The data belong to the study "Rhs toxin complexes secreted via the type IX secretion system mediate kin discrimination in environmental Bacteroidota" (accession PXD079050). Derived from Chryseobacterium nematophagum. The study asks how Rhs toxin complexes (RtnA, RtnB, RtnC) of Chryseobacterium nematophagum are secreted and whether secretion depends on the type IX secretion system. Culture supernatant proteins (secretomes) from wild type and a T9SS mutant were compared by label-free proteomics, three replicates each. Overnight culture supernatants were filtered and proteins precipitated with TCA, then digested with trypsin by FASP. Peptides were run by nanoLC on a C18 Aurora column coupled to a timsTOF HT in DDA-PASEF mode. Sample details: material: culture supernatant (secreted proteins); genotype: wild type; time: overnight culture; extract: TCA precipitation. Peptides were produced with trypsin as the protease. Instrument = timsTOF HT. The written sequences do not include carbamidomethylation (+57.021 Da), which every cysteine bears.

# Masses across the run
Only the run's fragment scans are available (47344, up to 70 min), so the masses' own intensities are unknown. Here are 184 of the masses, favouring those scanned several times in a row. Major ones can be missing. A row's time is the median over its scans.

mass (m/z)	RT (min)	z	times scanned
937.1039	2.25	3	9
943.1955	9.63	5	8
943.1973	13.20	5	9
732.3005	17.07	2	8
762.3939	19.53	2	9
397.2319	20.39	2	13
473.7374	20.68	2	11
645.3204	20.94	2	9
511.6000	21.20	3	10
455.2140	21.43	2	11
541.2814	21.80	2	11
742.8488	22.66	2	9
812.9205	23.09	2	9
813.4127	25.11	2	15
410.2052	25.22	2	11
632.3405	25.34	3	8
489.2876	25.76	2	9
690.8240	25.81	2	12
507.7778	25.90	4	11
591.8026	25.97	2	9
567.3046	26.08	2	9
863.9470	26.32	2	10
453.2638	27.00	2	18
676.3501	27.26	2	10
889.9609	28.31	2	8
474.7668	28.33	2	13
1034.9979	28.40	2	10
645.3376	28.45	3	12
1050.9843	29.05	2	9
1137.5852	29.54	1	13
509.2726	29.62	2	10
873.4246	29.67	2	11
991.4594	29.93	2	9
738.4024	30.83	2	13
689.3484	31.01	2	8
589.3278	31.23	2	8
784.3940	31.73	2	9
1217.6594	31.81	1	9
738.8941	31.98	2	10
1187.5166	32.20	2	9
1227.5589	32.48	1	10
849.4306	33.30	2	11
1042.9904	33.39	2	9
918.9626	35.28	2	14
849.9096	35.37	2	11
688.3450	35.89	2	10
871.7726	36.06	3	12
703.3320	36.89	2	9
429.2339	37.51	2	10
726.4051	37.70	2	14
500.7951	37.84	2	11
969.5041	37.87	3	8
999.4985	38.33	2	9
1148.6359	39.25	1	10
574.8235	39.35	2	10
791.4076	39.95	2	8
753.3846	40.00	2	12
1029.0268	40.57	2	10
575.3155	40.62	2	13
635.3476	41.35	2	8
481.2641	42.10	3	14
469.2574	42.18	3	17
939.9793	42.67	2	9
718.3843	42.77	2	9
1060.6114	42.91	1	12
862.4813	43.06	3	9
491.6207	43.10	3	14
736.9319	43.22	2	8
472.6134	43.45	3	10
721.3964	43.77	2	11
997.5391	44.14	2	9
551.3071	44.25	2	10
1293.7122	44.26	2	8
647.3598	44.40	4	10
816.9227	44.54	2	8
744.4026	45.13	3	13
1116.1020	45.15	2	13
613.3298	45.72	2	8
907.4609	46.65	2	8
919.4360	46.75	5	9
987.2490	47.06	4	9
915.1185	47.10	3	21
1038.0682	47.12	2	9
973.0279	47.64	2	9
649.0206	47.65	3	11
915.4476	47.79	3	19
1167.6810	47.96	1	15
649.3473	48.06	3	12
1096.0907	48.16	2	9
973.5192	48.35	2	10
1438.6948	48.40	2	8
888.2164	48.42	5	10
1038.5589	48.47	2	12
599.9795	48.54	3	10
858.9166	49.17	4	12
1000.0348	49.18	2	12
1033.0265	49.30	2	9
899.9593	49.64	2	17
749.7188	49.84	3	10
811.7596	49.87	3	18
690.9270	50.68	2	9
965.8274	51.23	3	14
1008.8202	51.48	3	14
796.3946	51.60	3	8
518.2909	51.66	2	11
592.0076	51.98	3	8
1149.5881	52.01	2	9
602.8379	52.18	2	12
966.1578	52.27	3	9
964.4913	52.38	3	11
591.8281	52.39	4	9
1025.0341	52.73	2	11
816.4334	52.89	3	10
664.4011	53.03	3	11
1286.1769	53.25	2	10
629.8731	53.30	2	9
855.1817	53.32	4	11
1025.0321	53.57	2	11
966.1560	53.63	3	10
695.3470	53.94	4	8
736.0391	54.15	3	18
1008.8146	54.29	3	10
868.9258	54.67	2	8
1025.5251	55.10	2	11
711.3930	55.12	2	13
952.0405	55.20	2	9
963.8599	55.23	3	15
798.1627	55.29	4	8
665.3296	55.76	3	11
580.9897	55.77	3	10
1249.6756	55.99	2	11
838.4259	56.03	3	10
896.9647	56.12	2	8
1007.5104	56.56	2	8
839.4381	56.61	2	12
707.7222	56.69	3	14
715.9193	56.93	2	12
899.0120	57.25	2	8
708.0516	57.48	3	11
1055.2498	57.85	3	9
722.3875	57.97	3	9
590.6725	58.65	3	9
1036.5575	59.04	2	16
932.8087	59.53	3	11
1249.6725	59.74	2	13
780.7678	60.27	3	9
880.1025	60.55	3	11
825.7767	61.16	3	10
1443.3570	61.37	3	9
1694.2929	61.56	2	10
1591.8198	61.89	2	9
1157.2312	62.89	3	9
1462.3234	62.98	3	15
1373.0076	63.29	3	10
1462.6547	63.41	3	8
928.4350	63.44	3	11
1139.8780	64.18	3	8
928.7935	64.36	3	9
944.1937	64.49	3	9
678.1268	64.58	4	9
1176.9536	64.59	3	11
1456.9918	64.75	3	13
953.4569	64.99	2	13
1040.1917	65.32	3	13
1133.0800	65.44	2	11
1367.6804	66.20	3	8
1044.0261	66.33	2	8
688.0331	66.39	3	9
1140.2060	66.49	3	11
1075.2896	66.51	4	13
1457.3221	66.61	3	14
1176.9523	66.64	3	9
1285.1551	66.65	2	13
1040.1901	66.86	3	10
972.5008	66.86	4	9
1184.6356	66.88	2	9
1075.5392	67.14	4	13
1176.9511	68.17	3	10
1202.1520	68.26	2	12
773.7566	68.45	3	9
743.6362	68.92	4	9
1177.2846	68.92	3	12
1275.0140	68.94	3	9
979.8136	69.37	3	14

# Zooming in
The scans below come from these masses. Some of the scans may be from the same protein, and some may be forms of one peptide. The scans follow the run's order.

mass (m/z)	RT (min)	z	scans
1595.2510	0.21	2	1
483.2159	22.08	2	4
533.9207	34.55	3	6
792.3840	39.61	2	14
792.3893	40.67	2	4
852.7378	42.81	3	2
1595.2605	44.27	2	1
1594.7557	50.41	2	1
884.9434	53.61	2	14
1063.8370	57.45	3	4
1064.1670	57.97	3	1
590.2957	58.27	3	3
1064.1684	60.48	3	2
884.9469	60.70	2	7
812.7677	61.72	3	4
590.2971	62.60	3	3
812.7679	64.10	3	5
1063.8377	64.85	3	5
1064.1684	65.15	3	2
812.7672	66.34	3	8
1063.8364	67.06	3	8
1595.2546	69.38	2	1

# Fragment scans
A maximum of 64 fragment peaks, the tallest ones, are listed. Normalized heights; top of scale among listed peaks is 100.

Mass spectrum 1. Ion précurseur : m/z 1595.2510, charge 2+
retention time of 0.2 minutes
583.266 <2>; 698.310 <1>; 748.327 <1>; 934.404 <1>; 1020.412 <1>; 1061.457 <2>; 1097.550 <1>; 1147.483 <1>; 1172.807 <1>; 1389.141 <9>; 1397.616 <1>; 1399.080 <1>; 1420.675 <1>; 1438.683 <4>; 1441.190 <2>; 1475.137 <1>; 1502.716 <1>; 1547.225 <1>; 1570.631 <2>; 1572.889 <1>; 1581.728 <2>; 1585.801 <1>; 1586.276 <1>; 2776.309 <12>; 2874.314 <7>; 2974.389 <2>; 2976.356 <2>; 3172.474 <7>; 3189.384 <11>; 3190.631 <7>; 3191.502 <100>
Matches:
1) LTTPYGTFNTQAIIYTQGASQAYDAYDSK selected as M+1	doubtful, 15%
2) LTTPYGTFNTQAIIYTQGASQ(+0.98)AYDAYDSK	doubtful, 15%
3) LTTPYGTFNTQ(+0.98)AIIYTQGASQAYDAYDSK	doubtful, 10%
4) LTTPYGTFNTQAIIYTQ(+0.98)GASQAYDAYDSK	doubtful, 10%
Peak labels for the leading candidate:
- 583.266: y5
- 698.310: y6
- 1147.483: y10
- 2776.309: y25
- 2974.389: y27

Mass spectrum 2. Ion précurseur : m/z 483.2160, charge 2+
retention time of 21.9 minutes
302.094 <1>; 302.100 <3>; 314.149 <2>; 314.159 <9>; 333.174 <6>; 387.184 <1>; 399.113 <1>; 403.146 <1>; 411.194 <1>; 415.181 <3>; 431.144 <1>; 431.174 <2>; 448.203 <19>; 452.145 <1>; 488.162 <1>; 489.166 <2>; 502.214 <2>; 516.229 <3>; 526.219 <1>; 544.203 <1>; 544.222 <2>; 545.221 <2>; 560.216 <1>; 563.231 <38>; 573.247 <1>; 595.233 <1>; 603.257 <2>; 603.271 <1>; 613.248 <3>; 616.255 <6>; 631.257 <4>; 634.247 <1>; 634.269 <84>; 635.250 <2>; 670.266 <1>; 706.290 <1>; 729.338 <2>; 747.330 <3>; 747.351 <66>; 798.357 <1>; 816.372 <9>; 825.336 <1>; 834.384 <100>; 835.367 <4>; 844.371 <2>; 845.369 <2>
Matches:
1) MSLADDEGK	confident, 99%
Peak labels:
- 333.174: y3
- 448.203: y4
- 563.231: y5
- 634.269: y6
- 747.351: y7
- 834.384: y8
- 431.174: y4-NH3
- 545.221: y5-H2O
- 616.255: y6-H2O
- 729.338: y7-H2O
- 816.372: y8-H2O
- 302.100: internal-ADD
- 415.181: internal-LADD
- 431.144: internal-ADDE

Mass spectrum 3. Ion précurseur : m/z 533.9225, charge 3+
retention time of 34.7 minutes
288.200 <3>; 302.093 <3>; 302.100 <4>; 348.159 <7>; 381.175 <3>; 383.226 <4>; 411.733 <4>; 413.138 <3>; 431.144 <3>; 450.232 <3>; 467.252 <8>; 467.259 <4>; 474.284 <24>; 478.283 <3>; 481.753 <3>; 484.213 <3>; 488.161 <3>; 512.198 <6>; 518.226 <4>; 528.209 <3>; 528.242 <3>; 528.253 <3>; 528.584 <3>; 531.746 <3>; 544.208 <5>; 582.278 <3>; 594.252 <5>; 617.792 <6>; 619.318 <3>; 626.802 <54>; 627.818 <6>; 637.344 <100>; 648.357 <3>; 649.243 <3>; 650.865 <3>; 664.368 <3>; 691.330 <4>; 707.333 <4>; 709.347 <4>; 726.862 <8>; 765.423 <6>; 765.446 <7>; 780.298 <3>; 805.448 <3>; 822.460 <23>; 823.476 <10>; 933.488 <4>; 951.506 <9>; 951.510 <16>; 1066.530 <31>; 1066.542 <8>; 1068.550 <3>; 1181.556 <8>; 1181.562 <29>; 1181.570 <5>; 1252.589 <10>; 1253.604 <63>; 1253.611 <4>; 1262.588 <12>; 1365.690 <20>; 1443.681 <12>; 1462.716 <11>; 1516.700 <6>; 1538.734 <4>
Matches:
1) M(+15.99)SLADDEGKYWLR	confident, 99%
Peak labels:
- 288.200: y2
- 474.284: y3
- 637.344: y4
- 765.446: y5
- 383.226: y5²⁺
- 822.460: y6
- 411.733: y6²⁺
- 951.506: y7
- 1066.530: y8
- 1181.556: y9
- 1252.589: y10
- 626.802: y10²⁺
- 1365.690: y11
- 726.862: y12²⁺
- 348.159: b3
- 649.243: b6
- 805.448: y6-NH3
- 933.488: y7-H2O
- 467.252: y7-H2O²⁺
- 582.278: y9-H2O²⁺
- 617.792: y10-H2O²⁺
- 528.242: p-NH3³⁺
- 302.100: internal-ADD
- 431.144: internal-ADDE

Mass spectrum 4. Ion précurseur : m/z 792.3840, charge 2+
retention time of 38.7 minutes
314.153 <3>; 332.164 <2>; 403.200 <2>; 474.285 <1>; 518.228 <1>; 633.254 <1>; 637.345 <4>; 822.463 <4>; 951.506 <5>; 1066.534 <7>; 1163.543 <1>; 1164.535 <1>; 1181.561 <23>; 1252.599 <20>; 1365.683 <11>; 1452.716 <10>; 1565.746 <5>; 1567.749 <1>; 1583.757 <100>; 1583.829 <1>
Against scan 3, the neutral mass is about 15.99 Da lighter. Shared peaks include that scan's y3, y4, y6, y7, y8, y9, y10 and y11. Shifted by that mass: scan 3's b3 to 332.164, b6 to 633.254.
Matches:
1) MSLADDEGKYWLR	confident, 99%
Peak labels:
- 474.285: y3
- 637.345: y4
- 822.463: y6
- 951.506: y7
- 1066.534: y8
- 1181.561: y9
- 1252.599: y10
- 1365.683: y11
- 1452.716: y12
- 332.164: b3
- 403.200: b4
- 518.228: b5
- 633.254: b6
- 1163.543: y9-H2O
- 1164.535: y9-NH3
- 314.153: b3-H2O
- 1583.757: p

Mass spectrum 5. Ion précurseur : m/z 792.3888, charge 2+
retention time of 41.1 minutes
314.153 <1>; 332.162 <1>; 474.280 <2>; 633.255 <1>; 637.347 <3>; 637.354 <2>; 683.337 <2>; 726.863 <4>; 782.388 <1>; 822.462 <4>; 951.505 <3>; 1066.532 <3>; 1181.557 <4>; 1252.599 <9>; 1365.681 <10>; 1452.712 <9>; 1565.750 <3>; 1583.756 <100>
Same precursor as scan 4, but 2 min later. The peaks in common include that scan's y4, y6, y7, y8, y9, y10, y11 and y12.
Matches:
1) MSLADDEGKYWLR	confident, 99%
Peak labels:
- 474.280: y3
- 637.347: y4
- 822.462: y6
- 951.505: y7
- 1066.532: y8
- 1181.557: y9
- 1252.599: y10
- 1365.681: y11
- 683.337: y11²⁺
- 1452.712: y12
- 726.863: y12²⁺
- 332.162: b3
- 633.255: b6
- 314.153: b3-H2O
- 1583.756: p

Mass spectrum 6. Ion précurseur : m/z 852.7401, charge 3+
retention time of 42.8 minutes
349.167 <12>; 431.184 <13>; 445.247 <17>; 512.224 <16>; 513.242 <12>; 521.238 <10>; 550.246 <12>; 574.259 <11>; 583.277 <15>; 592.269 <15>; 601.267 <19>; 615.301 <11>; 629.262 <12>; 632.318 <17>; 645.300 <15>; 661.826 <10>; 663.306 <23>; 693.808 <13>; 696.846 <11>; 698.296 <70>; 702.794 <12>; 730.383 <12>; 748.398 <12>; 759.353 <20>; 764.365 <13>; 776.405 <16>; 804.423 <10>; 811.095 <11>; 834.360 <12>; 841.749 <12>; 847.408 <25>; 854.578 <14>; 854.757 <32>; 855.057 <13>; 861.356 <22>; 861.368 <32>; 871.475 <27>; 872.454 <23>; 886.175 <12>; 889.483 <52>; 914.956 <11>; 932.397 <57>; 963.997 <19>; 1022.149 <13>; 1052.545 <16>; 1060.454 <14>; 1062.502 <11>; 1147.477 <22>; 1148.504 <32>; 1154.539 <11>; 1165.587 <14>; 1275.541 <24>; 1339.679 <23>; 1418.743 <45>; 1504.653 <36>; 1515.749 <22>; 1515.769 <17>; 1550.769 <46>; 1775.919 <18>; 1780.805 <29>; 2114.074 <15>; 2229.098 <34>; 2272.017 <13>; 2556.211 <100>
Matches:
1) TFNTQAIIYTQGASQAYDAYDSK	confident, 99%
Peak labels:
- 349.167: y3
- 583.277: y5
- 698.296: y6
- 861.368: y7
- 431.184: y7²⁺
- 932.397: y8
- 1060.454: y9
- 1147.477: y10
- 574.259: y10²⁺
- 1275.541: y12
- 1504.653: y14
- 834.360: y15²⁺
- 1780.805: y16
- 1154.539: y21²⁺
- 592.269: b5
- 663.306: b6
- 776.405: b7
- 889.483: b8
- 1052.545: b9
- 629.262: y12-H2O²⁺
- 645.300: b6-H2O
- 759.353: b7-NH3
- 871.475: b8-H2O
- 872.454: b8-NH3
- 748.398: a7

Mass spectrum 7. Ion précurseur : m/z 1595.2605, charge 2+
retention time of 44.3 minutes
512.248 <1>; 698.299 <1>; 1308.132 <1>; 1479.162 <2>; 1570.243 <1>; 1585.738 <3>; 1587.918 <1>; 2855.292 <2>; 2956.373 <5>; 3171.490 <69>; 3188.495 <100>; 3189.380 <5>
Matches:
1) LTTPYGTFNTQAIIYTQGASQAYDAYDSK selected as M+1	tentative, 55%
Peak labels:
- 698.299: y6
- 2855.292: y26-H2O
- 2956.373: y27-H2O
- 1479.162: y27-NH3²⁺
- 1585.738: p-H2O²⁺
- 3188.495: p

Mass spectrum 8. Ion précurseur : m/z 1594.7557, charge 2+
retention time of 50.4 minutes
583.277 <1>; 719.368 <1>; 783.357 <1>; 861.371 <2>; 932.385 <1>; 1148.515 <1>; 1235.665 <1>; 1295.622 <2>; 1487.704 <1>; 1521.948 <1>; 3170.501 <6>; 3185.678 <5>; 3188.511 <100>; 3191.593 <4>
Compared with scan 6, this peptide measures about 632.30 Da heavier. Recurring here: that scan's y5 and y7. Shifted by that mass: scan 6's b6 to 1295.622 (b12 here).
Matches:
1) LTTPYGTFNTQAIIYTQGASQAYDAYDSK	tentative, 60%
Peak labels:
- 583.277: y5
- 861.371: y7
- 1487.704: y27²⁺
- 1295.622: b12
- 3188.511: p

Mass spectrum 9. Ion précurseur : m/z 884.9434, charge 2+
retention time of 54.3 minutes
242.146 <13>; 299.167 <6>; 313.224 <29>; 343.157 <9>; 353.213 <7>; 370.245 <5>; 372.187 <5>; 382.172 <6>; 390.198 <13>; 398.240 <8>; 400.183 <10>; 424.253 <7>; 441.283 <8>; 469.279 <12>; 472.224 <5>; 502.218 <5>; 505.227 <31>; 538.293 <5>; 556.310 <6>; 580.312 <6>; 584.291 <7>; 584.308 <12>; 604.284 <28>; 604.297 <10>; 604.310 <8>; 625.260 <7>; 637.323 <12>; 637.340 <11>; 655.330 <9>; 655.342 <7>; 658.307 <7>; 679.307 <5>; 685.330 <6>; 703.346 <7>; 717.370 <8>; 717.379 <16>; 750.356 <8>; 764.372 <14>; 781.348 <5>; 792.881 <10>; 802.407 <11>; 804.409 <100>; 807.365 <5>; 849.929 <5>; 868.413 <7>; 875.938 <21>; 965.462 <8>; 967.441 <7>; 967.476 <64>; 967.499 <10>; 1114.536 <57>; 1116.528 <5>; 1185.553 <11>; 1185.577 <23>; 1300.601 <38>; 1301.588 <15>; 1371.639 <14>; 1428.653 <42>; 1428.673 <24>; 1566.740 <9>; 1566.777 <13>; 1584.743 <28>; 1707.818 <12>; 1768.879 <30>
Matches:
1) ALGVGADAFYSLVDNEK	confident, 99%
Peak labels:
- 390.198: y3
- 505.227: y4
- 604.297: y5
- 717.379: y6
- 804.409: y7
- 967.476: y8
- 1114.536: y9
- 1185.577: y10
- 1300.601: y11
- 1371.639: y12
- 1428.673: y13
- 764.372: y14²⁺
- 1584.743: y15
- 792.881: y15²⁺
- 242.146: b3
- 398.240: b5
- 469.279: b6
- 584.308: b7
- 655.342: b8
- 802.407: b9
- 965.462: b10
- 372.187: y3-H2O
- 584.291: y10-H2O²⁺
- 1566.740: y15-H2O
- 637.323: b8-H2O
- 370.245: a5
- 441.283: a6
- 556.310: a7
- 875.938: p-H2O²⁺
- 1768.879: p

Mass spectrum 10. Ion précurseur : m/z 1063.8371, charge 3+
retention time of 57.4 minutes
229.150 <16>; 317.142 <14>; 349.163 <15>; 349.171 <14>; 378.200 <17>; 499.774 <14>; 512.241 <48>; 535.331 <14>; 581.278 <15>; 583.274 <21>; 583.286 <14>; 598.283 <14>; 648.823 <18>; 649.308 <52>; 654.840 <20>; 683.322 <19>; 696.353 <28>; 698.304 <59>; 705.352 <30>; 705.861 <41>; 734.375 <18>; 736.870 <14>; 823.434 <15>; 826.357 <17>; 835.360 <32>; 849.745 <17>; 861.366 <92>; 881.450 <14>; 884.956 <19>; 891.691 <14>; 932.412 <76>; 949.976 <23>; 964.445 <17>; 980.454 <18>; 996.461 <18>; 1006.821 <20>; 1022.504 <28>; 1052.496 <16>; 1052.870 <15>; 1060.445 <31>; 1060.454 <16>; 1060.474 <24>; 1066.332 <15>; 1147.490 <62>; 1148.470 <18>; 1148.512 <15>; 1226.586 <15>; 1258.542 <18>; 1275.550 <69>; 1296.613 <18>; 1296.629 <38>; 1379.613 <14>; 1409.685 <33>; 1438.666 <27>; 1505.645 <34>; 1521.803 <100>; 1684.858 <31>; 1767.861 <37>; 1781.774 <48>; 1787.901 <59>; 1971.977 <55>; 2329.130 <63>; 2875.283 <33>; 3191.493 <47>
Against scan 6, the neutral mass is about 633.29 Da heavier. Shared peaks include scan 6's y3, y5, y6, y7, y8, y9, y10 and y12. Shifted by that mass: scan 6's b6 to 1296.613 (b12 here), b7 to 1409.685 (b13 here).
Matches:
1) LTTPYGTFN(+0.98)TQAIIYTQGASQAYDAYDSK	leaning, 70%
2) LTTPYGTFNTQ(+0.98)AIIYTQGASQAYDAYDSK	doubtful, 20%
3) LTTPYGTFNTQAIIYTQ(+0.98)GASQAYDAYDSK	doubtful, 5%
The doubt is over which residue is modified.
Peak labels for the leading candidate:
- 349.171: y3
- 512.241: y4
- 583.274: y5
- 698.304: y6
- 861.366: y7
- 932.412: y8
- 1060.454: y9
- 1147.490: y10
- 1275.550: y12
- 734.375: b7
- 881.450: b8
- 996.461: b9
- 1296.613: b12
- 1409.685: b13
- 1971.977: b18
- 2329.130: b22
- 1258.542: y12-NH3

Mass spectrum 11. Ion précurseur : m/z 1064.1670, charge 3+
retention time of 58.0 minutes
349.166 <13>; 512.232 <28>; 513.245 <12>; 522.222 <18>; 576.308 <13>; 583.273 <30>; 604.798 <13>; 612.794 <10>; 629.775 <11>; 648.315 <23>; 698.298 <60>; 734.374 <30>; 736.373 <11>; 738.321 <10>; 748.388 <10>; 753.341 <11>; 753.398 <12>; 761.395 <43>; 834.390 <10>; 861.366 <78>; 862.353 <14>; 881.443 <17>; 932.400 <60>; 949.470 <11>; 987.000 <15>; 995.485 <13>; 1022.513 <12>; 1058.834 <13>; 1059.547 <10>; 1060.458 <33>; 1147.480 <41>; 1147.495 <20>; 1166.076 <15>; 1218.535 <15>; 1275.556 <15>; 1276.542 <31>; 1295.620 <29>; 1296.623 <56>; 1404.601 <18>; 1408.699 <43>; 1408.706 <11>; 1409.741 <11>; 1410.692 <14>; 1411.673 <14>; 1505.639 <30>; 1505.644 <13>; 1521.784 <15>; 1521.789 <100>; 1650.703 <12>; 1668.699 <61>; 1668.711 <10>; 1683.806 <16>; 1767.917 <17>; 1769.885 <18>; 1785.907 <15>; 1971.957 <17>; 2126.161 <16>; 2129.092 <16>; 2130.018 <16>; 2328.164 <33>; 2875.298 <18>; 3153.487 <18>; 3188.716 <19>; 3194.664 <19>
Matches:
1) LTTPYGTFNTQAIIYTQ(+0.98)GASQAYDAYDSK selected as M+1	fairly confident, 90%
Peak labels:
- 349.166: y3
- 512.232: y4
- 583.273: y5
- 698.298: y6
- 861.366: y7
- 932.400: y8
- 1060.458: y9
- 1147.495: y10
- 1218.535: y11
- 1275.556: y12
- 1404.601: y13
- 1505.639: y14
- 1668.699: y15
- 576.308: b5
- 734.374: b7
- 881.443: b8
- 995.485: b9
- 1295.620: b12
- 1408.706: b13
- 1521.789: b14
- 1785.907: b16
- 1971.957: b18
- 2130.018: b20
- 522.222: y9-NH3²⁺
- 629.775: y12-NH3²⁺
- 1650.703: y15-H2O
- 1767.917: b16-H2O
- 1296.623: b12 isotope

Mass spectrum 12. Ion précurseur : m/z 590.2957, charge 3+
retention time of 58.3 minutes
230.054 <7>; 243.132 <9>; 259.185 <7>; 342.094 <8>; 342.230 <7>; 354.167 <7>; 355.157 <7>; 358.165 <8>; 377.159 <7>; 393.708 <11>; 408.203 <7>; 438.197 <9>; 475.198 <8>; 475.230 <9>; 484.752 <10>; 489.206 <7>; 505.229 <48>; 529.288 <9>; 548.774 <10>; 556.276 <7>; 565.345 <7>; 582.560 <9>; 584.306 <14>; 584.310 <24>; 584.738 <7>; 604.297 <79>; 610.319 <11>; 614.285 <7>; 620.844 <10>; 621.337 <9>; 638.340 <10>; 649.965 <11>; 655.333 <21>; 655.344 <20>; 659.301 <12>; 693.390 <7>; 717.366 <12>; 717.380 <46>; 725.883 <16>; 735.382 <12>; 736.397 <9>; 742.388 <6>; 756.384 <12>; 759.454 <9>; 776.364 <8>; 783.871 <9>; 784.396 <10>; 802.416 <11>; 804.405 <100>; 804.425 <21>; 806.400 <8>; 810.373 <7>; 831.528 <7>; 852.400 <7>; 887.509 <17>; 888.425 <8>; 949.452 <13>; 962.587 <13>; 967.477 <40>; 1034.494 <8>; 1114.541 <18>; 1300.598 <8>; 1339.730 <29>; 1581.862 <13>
The same neutral mass as scan 9, in a different charge state, but 4 min later. The peaks in common include scan 9's b9, y4, y5, y6, y7, y8, y9 and y11.
Matches:
1) ALGVGADAFYSLVDNEK	confident, 99%
Peak labels:
- 505.229: y4
- 604.297: y5
- 717.380: y6
- 804.405: y7
- 967.477: y8
- 1114.541: y9
- 1300.598: y11
- 584.306: b7
- 655.344: b8
- 802.416: b9
- 393.708: y7-H2O²⁺
- 949.452: y8-H2O
- 475.230: y8-H2O²⁺
- 548.774: y9-H2O²⁺
- 783.871: y15-H2O²⁺
- 784.396: b9-H2O
- 1034.494: b11-H2O

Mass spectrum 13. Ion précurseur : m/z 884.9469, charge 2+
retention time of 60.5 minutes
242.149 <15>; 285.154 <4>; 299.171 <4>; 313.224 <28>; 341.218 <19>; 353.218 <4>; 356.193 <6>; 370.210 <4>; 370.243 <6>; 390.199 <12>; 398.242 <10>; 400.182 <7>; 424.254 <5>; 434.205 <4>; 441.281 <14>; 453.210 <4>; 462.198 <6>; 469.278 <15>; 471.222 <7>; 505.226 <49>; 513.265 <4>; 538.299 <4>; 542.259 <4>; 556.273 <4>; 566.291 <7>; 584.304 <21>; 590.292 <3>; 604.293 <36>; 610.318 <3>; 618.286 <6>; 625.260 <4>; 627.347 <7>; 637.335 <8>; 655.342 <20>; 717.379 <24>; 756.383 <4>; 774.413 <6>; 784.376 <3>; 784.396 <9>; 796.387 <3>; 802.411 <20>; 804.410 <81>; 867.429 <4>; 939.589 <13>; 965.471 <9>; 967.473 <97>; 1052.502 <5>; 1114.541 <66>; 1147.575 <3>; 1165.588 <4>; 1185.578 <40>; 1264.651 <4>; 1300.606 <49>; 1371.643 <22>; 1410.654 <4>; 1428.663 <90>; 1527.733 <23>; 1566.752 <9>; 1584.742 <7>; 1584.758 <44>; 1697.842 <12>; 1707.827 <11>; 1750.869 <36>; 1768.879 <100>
The same precursor as scan 9, but 6 min later. Recurring here: that scan's y7, y8, y9, y10, y11, y12, y13 and y15.
Matches:
1) ALGVGADAFYSLVDNEK	confident, 99%
Peak labels:
- 390.199: y3
- 505.226: y4
- 604.293: y5
- 717.379: y6
- 804.410: y7
- 967.473: y8
- 1114.541: y9
- 1185.578: y10
- 1300.606: y11
- 1371.643: y12
- 1428.663: y13
- 1527.733: y14
- 1584.758: y15
- 1697.842: y16
- 242.149: b3
- 341.218: b4
- 398.242: b5
- 469.278: b6
- 584.304: b7
- 655.342: b8
- 802.411: b9
- 965.471: b10
- 1052.502: b11
- 1165.588: b12
- 1264.651: b13
- 1410.654: y13-H2O
- 1566.752: y15-H2O
- 566.291: b7-H2O
- 637.335: b8-H2O
- 784.396: b9-H2O
- 1147.575: b12-H2O
- 313.224: a4
- 370.243: a5
- 441.281: a6
- 627.347: a8
- 774.413: a9
- 1768.879: p
- 285.154: internal-GVGA

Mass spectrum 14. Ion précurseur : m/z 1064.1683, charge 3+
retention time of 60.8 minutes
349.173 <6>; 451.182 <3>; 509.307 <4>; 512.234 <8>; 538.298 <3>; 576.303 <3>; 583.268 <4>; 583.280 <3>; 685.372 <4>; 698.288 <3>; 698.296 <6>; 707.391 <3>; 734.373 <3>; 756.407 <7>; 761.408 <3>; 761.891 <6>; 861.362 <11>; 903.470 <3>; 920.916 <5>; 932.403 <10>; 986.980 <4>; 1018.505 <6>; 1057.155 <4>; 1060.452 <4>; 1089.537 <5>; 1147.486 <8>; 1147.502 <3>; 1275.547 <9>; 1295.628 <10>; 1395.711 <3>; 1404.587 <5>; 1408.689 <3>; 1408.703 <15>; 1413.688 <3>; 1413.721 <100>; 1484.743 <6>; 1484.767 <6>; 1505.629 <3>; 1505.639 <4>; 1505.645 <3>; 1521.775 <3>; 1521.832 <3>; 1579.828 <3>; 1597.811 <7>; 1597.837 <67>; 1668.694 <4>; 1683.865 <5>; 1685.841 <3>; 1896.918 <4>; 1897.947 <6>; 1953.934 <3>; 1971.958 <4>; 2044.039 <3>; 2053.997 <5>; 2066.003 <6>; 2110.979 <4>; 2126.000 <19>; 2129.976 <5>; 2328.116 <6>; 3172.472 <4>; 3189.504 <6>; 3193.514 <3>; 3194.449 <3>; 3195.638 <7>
Matches:
1) LTTPYGTFNTQAIIYTQ(+0.98)GASQAYDAYDSK selected as M+1	fairly confident, 85%
Peak labels:
- 349.173: y3
- 512.234: y4
- 583.268: y5
- 698.296: y6
- 861.362: y7
- 932.403: y8
- 1060.452: y9
- 1147.486: y10
- 1275.547: y12
- 1404.587: y13
- 1505.639: y14
- 1668.694: y15
- 576.303: b5
- 734.373: b7
- 1295.628: b12
- 1408.703: b13
- 1521.775: b14
- 1971.958: b18
- 1896.918: b17-H2O
- 1897.947: b17-NH3
- 1953.934: b18-H2O
- 451.182: internal-YTQ(+0.98)G

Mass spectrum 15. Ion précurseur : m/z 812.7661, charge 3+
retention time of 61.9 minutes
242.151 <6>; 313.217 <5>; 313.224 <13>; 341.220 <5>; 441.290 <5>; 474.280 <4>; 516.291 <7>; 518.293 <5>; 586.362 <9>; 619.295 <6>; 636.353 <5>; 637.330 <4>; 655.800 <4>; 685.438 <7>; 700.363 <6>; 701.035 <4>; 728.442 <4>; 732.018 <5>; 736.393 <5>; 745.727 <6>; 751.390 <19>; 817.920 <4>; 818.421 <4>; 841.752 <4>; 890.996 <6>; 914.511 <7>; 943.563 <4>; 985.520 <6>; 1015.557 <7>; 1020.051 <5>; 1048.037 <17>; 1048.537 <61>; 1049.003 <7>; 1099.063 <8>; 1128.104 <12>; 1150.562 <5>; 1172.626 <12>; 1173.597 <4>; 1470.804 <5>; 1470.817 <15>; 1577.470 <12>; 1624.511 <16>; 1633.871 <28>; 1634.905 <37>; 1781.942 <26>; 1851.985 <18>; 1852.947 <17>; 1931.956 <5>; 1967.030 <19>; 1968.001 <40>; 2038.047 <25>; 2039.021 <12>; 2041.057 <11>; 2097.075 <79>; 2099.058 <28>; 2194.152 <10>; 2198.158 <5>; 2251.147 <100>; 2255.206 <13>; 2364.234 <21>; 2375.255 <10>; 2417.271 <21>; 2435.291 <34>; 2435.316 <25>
Relative to scan 13, this peptide measures about 667.40 Da heavier. Shared peaks include that scan's b3 and b4. Moved by the same mass: that scan's y4 to 1172.626 (y10 here), y8 to 1634.905 (y14 here), y9 to 1781.942 (y15 here), y10 to 1852.947 (y16 here), y11 to 1968.001 (y17 here).
Matches:
1) ALGVGADAFYSLVDN(+0.98)EKVIIQGR	fairly confident, 85%
Peak labels:
- 586.362: y5
- 685.438: y6
- 1172.626: y10
- 636.353: y11²⁺
- 1634.905: y14
- 1781.942: y15
- 1852.947: y16
- 1968.001: y17
- 2039.021: y18
- 1048.537: y19²⁺
- 751.390: y21³⁺
- 242.151: b3
- 341.220: b4
- 637.330: b8-H2O
- 313.224: a4

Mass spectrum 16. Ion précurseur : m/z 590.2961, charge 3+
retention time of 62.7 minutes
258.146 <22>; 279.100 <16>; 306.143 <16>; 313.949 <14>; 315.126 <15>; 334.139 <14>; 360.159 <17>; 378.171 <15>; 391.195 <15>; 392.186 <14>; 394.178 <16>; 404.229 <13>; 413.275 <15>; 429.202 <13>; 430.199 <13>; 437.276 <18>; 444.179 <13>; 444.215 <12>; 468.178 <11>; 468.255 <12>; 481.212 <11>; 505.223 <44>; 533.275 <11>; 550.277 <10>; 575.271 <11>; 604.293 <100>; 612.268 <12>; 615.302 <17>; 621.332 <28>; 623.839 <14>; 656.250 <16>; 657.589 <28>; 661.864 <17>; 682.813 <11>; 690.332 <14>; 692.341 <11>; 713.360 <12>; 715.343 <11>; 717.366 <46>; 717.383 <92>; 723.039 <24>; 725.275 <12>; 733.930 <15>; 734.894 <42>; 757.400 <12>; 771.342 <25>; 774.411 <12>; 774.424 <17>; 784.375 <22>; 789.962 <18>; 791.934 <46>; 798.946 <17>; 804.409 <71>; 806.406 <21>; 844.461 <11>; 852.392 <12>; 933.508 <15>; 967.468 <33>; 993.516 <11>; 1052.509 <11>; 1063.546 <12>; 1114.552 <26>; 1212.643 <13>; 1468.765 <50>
Same precursor as scan 12, but 4 min later. Recurring here: scan 12's y4, y5, y6, y7, y8 and y9.
Matches:
1) ALGVGADAFYSLVDNEK	fairly confident, 90%
Peak labels:
- 505.223: y4
- 604.293: y5
- 717.383: y6
- 804.409: y7
- 967.468: y8
- 1114.552: y9
- 1052.509: b11
- 258.146: y2-H2O
- 784.375: y15-NH3²⁺
- 334.139: internal-DAF

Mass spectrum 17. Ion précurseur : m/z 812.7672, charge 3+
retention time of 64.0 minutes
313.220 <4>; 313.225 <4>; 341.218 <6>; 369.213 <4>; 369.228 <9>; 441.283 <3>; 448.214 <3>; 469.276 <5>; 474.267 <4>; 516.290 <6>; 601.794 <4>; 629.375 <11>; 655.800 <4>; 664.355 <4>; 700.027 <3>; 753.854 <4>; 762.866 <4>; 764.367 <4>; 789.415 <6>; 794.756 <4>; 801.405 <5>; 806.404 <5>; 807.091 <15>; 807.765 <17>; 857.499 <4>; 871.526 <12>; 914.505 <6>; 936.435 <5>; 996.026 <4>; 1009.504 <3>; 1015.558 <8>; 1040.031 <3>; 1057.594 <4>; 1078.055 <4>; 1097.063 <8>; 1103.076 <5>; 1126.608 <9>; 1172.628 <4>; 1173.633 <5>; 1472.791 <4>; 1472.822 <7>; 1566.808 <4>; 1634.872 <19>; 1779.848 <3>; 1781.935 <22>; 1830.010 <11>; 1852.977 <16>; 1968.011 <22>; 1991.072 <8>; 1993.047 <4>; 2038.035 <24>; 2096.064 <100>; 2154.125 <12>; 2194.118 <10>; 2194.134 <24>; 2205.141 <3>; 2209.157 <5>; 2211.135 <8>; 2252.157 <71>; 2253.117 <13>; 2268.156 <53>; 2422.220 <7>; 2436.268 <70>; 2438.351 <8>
Same precursor as scan 15, but 2 min later. A modification may sit on another residue here, which would move the fragments between the two sites. The peaks in common include scan 15's b4, y10, y14, y15, y16 and y17.
Matches:
1) ALGVGADAFYSLVDNEKVIIQ(+0.98)GR	fairly confident, 85%
Peak labels:
- 474.267: y4
- 1057.594: y9
- 1172.628: y10
- 1634.872: y14
- 1781.935: y15
- 1852.977: y16
- 1968.011: y17
- 2096.064: y19
- 2252.157: y21
- 341.218: b4
- 469.276: b6
- 2205.141: b21
- 1103.076: b21²⁺
- 1040.031: y19-NH3²⁺
- 313.225: a4
- 441.283: a6
- 807.091: p-NH3³⁺
- 2436.268: p
- 1173.633: y10 isotope

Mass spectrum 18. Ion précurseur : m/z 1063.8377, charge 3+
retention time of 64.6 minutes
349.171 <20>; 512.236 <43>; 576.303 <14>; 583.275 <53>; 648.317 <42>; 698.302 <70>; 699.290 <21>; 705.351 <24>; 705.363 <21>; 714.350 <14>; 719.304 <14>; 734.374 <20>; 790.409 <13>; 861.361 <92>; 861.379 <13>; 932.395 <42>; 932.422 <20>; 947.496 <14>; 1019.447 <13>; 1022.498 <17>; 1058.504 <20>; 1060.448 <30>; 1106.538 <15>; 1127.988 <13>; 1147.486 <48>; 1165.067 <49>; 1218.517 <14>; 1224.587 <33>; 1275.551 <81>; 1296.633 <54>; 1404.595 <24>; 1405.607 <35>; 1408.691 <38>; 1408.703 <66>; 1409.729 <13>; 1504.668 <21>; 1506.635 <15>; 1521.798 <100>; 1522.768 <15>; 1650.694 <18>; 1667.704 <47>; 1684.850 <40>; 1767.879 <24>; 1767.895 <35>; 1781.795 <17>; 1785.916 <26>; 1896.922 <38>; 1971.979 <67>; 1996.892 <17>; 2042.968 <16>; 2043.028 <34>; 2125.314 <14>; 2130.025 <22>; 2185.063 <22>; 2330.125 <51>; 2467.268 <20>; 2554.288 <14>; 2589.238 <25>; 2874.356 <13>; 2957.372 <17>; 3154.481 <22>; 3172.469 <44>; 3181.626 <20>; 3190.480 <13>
Matches:
1) LTTPYGTFNTQAIIYTQGASQAYDAYDSK selected as M+1	leaning, 70%
2) LTTPYGTFNTQAIIYTQ(+0.98)GASQAYDAYDSK	doubtful, 20%
Either deamidation, or the instrument picked a heavier isotope.
Peak labels for the leading candidate:
- 349.171: y3
- 512.236: y4
- 583.275: y5
- 698.302: y6
- 861.361: y7
- 932.395: y8
- 1060.448: y9
- 1147.486: y10
- 1218.517: y11
- 1275.551: y12
- 1504.668: y14
- 1667.704: y15
- 576.303: b5
- 734.374: b7
- 1224.587: b11
- 1408.703: b13
- 1521.798: b14
- 1684.850: b15
- 1785.916: b16
- 1650.694: y15-NH3
- 2957.372: y27-NH3
- 1767.895: b16-H2O
- 1896.922: b17-NH3
- 2589.238: b24-NH3

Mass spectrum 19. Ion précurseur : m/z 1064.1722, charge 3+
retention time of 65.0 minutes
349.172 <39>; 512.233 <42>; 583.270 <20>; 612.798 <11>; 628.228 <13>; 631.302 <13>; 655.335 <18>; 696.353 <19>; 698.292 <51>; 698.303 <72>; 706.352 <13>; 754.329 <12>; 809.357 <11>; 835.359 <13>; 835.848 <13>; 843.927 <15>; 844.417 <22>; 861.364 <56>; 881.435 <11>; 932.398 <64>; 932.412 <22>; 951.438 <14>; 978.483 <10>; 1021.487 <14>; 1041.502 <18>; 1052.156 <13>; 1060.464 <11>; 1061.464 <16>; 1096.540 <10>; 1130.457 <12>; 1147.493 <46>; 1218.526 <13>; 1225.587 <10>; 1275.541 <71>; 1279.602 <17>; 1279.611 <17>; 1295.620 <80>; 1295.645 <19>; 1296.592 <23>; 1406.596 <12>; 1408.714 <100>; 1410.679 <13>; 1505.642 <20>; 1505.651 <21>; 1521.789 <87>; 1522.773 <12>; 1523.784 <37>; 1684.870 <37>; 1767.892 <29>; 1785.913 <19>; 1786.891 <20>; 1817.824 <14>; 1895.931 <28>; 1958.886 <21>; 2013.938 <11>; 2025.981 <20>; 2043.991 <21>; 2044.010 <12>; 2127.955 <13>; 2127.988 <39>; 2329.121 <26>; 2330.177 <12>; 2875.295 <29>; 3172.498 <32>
Matches:
1) LTTPYGTFNTQAIIYTQ(+0.98)GASQAYDAYDSK selected as M+1	fairly confident, 90%
Peak labels:
- 349.172: y3
- 512.233: y4
- 583.270: y5
- 698.303: y6
- 861.364: y7
- 932.398: y8
- 1060.464: y9
- 1147.493: y10
- 1218.526: y11
- 1275.541: y12
- 1505.642: y14
- 881.435: b8
- 1096.540: b10
- 1295.620: b12
- 1408.714: b13
- 1521.789: b14
- 1684.870: b15
- 1785.913: b16
- 2329.121: b22
- 1130.457: y10-NH3
- 1767.892: b16-H2O
- 2025.981: b19-NH3
- 1061.464: y9 isotope

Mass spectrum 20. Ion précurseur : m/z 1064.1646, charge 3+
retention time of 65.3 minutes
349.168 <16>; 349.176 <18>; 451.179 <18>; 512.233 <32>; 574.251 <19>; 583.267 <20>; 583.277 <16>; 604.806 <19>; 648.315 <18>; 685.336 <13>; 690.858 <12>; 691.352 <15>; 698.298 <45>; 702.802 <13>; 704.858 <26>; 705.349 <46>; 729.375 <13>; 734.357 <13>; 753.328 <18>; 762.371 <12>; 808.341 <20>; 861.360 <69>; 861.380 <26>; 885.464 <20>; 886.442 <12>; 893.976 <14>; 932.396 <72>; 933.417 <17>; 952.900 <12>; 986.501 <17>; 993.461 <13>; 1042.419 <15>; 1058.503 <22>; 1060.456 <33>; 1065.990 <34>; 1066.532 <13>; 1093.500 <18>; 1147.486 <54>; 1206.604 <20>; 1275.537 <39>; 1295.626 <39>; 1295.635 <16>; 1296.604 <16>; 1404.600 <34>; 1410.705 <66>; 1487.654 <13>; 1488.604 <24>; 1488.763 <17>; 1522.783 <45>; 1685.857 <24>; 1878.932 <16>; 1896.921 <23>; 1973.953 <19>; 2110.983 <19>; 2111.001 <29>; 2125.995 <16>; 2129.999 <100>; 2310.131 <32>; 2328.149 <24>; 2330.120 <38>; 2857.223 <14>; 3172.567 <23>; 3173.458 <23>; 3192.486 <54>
Matches:
1) LTTPYGTFNTQAIIYTQ(+0.98)GASQAYDAYDSK selected as M+1	tentative, 45%
2) LTTPYGTFNTQ(+0.98)AIIYTQ(+0.98)GASQAYDAYDSK	doubtful, 15%
3) LTTPYGTFN(+0.98)TQAIIYTQ(+0.98)GASQAYDAYDSK	doubtful, 10%
Peak labels for the leading candidate:
- 349.168: y3
- 512.233: y4
- 583.267: y5
- 698.298: y6
- 861.360: y7
- 932.396: y8
- 1060.456: y9
- 1147.486: y10
- 574.251: y10²⁺
- 1275.537: y12
- 1404.600: y13
- 702.802: y13²⁺
- 753.328: y14²⁺
- 1295.626: b12
- 2129.999: b20
- 1487.654: y14-H2O
- 1488.604: y14-NH3
- 1896.921: b17-H2O
- 451.179: internal-YTQ(+0.98)G

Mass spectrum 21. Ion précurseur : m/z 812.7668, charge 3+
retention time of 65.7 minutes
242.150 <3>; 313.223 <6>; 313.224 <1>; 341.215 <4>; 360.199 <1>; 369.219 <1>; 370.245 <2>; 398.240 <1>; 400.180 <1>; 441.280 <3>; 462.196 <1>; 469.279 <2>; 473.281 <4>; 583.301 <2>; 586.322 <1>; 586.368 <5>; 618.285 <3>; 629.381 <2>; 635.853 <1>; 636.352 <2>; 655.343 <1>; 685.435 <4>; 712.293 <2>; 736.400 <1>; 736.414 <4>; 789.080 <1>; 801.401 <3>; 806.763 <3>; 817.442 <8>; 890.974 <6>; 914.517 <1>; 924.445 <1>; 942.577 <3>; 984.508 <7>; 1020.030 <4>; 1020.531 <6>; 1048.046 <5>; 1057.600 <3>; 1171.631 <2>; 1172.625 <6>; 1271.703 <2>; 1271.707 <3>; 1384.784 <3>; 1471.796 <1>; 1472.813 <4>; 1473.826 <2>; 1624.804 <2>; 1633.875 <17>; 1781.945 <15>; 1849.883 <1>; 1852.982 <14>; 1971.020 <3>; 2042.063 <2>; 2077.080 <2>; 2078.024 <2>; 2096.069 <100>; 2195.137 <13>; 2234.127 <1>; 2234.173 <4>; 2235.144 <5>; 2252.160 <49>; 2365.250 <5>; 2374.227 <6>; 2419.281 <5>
The same precursor as scan 17, but 2 min later. A modification may sit on another residue here, which would move the fragments between the two sites. Recurring here: that scan's b4, b6, y9, y10, y15, y16, y19 and y21.
Matches:
1) ALGVGADAFYSLVDN(+0.98)EKVIIQGR	confident, 99%
Peak labels:
- 360.199: y3
- 473.281: y4
- 586.368: y5
- 685.435: y6
- 942.577: y8
- 1057.600: y9
- 1172.625: y10
- 1271.703: y11
- 636.352: y11²⁺
- 1384.784: y12
- 1471.796: y13
- 736.414: y13²⁺
- 1781.945: y15
- 1852.982: y16
- 984.508: y17²⁺
- 1020.030: y18²⁺
- 2096.069: y19
- 2195.137: y20
- 2252.160: y21
- 2365.250: y22
- 242.150: b3
- 341.215: b4
- 398.240: b5
- 469.279: b6
- 655.343: b8
- 2077.080: b20
- 2234.127: y21-H2O
- 2235.144: y21-NH3
- 313.224: a4
- 370.245: a5
- 441.280: a6
- 806.763: p-H2O³⁺
- 1020.531: y18²⁺ isotope

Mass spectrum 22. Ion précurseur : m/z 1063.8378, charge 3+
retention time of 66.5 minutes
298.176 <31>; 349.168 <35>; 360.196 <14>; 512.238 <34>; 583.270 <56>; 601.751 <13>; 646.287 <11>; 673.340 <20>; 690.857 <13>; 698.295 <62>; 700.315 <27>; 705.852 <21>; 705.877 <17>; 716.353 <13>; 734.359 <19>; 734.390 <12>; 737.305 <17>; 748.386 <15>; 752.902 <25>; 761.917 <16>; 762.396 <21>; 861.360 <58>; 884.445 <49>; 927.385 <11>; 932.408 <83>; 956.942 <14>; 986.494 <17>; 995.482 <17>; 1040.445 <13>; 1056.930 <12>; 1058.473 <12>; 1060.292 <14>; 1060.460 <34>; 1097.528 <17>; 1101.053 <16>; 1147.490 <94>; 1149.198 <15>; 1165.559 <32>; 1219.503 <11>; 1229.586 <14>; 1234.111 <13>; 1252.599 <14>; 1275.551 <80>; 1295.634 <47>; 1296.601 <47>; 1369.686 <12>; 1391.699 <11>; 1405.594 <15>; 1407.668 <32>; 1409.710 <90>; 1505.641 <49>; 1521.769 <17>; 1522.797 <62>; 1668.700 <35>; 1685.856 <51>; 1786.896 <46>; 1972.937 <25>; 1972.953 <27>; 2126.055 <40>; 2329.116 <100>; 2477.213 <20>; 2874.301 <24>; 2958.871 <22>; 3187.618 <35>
Compared with scan 6, this peptide measures about 633.29 Da heavier. Shared peaks include scan 6's y3, y5, y6, y7, y8, y9, y10 and y12.
Matches:
1) LTTPYGTFNTQAIIYTQ(+0.98)GASQAYDAYDSK	fairly confident, 95%
Peak labels:
- 349.168: y3
- 512.238: y4
- 583.270: y5
- 698.295: y6
- 861.360: y7
- 932.408: y8
- 1060.460: y9
- 1147.490: y10
- 1275.551: y12
- 1505.641: y14
- 1668.700: y15
- 2874.301: y26
- 734.359: b7
- 995.482: b9
- 1295.634: b12
- 1521.769: b14
- 2329.116: b22
- 298.176: b3-H2O
- 716.353: b7-H2O
- 1391.699: b13-NH3

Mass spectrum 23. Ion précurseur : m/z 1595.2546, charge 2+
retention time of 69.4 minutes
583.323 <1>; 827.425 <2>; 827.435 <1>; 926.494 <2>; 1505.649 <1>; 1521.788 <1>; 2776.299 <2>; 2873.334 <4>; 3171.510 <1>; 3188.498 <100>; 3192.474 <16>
Matches:
1) LTTPYGTFNTQAIIYTQGASQAYDAYDSK selected as M+1	tentative, 50%
Peak labels:
- 2776.299: y25
- 2873.334: y26
- 1521.788: b14
- 3188.498: p

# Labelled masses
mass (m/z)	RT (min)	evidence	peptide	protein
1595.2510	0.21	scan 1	LTTPYGTFNTQAIIYTQGASQAYDAYDSK selected as M+1 (only a guess)	T9SS C-terminal target domain-containing protein (A0A3M7LFJ5), if the peptide is right
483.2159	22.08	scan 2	MSLADDEGK	T9SS C-terminal target domain-containing protein (A0A3M7LFJ5)
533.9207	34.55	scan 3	M(+15.99)SLADDEGKYWLR	T9SS C-terminal target domain-containing protein (A0A3M7LFJ5)
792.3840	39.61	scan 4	MSLADDEGKYWLR	T9SS C-terminal target domain-containing protein (A0A3M7LFJ5)
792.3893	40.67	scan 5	MSLADDEGKYWLR	T9SS C-terminal target domain-containing protein (A0A3M7LFJ5)
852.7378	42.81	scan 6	TFNTQAIIYTQGASQAYDAYDSK	T9SS C-terminal target domain-containing protein (A0A3M7LFJ5)
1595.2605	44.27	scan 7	LTTPYGTFNTQAIIYTQGASQAYDAYDSK selected as M+1 (uncertain)	T9SS C-terminal target domain-containing protein (A0A3M7LFJ5), if the peptide is right
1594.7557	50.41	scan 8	LTTPYGTFNTQAIIYTQGASQAYDAYDSK (uncertain)	T9SS C-terminal target domain-containing protein (A0A3M7LFJ5), if the peptide is right
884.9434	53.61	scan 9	ALGVGADAFYSLVDNEK	T9SS C-terminal target domain-containing protein (A0A3M7LFJ5)
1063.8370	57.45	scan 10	LTTPYGTFN(+0.98)TQAIIYTQGASQAYDAYDSK (site uncertain)	T9SS C-terminal target domain-containing protein (A0A3M7LFJ5)
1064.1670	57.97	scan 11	LTTPYGTFNTQAIIYTQ(+0.98)GASQAYDAYDSK selected as M+1	T9SS C-terminal target domain-containing protein (A0A3M7LFJ5)
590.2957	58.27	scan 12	ALGVGADAFYSLVDNEK	T9SS C-terminal target domain-containing protein (A0A3M7LFJ5)
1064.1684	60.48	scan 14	LTTPYGTFNTQAIIYTQ(+0.98)GASQAYDAYDSK selected as M+1	T9SS C-terminal target domain-containing protein (A0A3M7LFJ5)
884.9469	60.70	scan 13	ALGVGADAFYSLVDNEK	T9SS C-terminal target domain-containing protein (A0A3M7LFJ5)
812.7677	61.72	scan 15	ALGVGADAFYSLVDN(+0.98)EKVIIQGR	T9SS C-terminal target domain-containing protein (A0A3M7LFJ5)
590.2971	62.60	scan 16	ALGVGADAFYSLVDNEK	T9SS C-terminal target domain-containing protein (A0A3M7LFJ5)
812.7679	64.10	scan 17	ALGVGADAFYSLVDNEKVIIQ(+0.98)GR	T9SS C-terminal target domain-containing protein (A0A3M7LFJ5)
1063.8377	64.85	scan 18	LTTPYGTFNTQAIIYTQGASQAYDAYDSK selected as M+1 (uncertain)	T9SS C-terminal target domain-containing protein (A0A3M7LFJ5)
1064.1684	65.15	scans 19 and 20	LTTPYGTFNTQAIIYTQ(+0.98)GASQAYDAYDSK selected as M+1	T9SS C-terminal target domain-containing protein (A0A3M7LFJ5)
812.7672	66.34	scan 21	ALGVGADAFYSLVDN(+0.98)EKVIIQGR	T9SS C-terminal target domain-containing protein (A0A3M7LFJ5)
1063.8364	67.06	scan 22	LTTPYGTFNTQAIIYTQ(+0.98)GASQAYDAYDSK	T9SS C-terminal target domain-containing protein (A0A3M7LFJ5)
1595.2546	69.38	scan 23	LTTPYGTFNTQAIIYTQGASQAYDAYDSK selected as M+1 (uncertain)	T9SS C-terminal target domain-containing protein (A0A3M7LFJ5), if the peptide is right

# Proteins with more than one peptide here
- Scans 2, 3, 4, 5, 6, 9, 10, 11, 12, 13, 14, 15, 16, 17, 18, 19, 21 and 22: 6 peptides of T9SS C-terminal target domain-containing protein (D1632_04965, A0A3M7LFJ5). These scans cover residues 582-646 of its 806 residues. Scans 1, 7, 8, 20 and 23 may belong here too.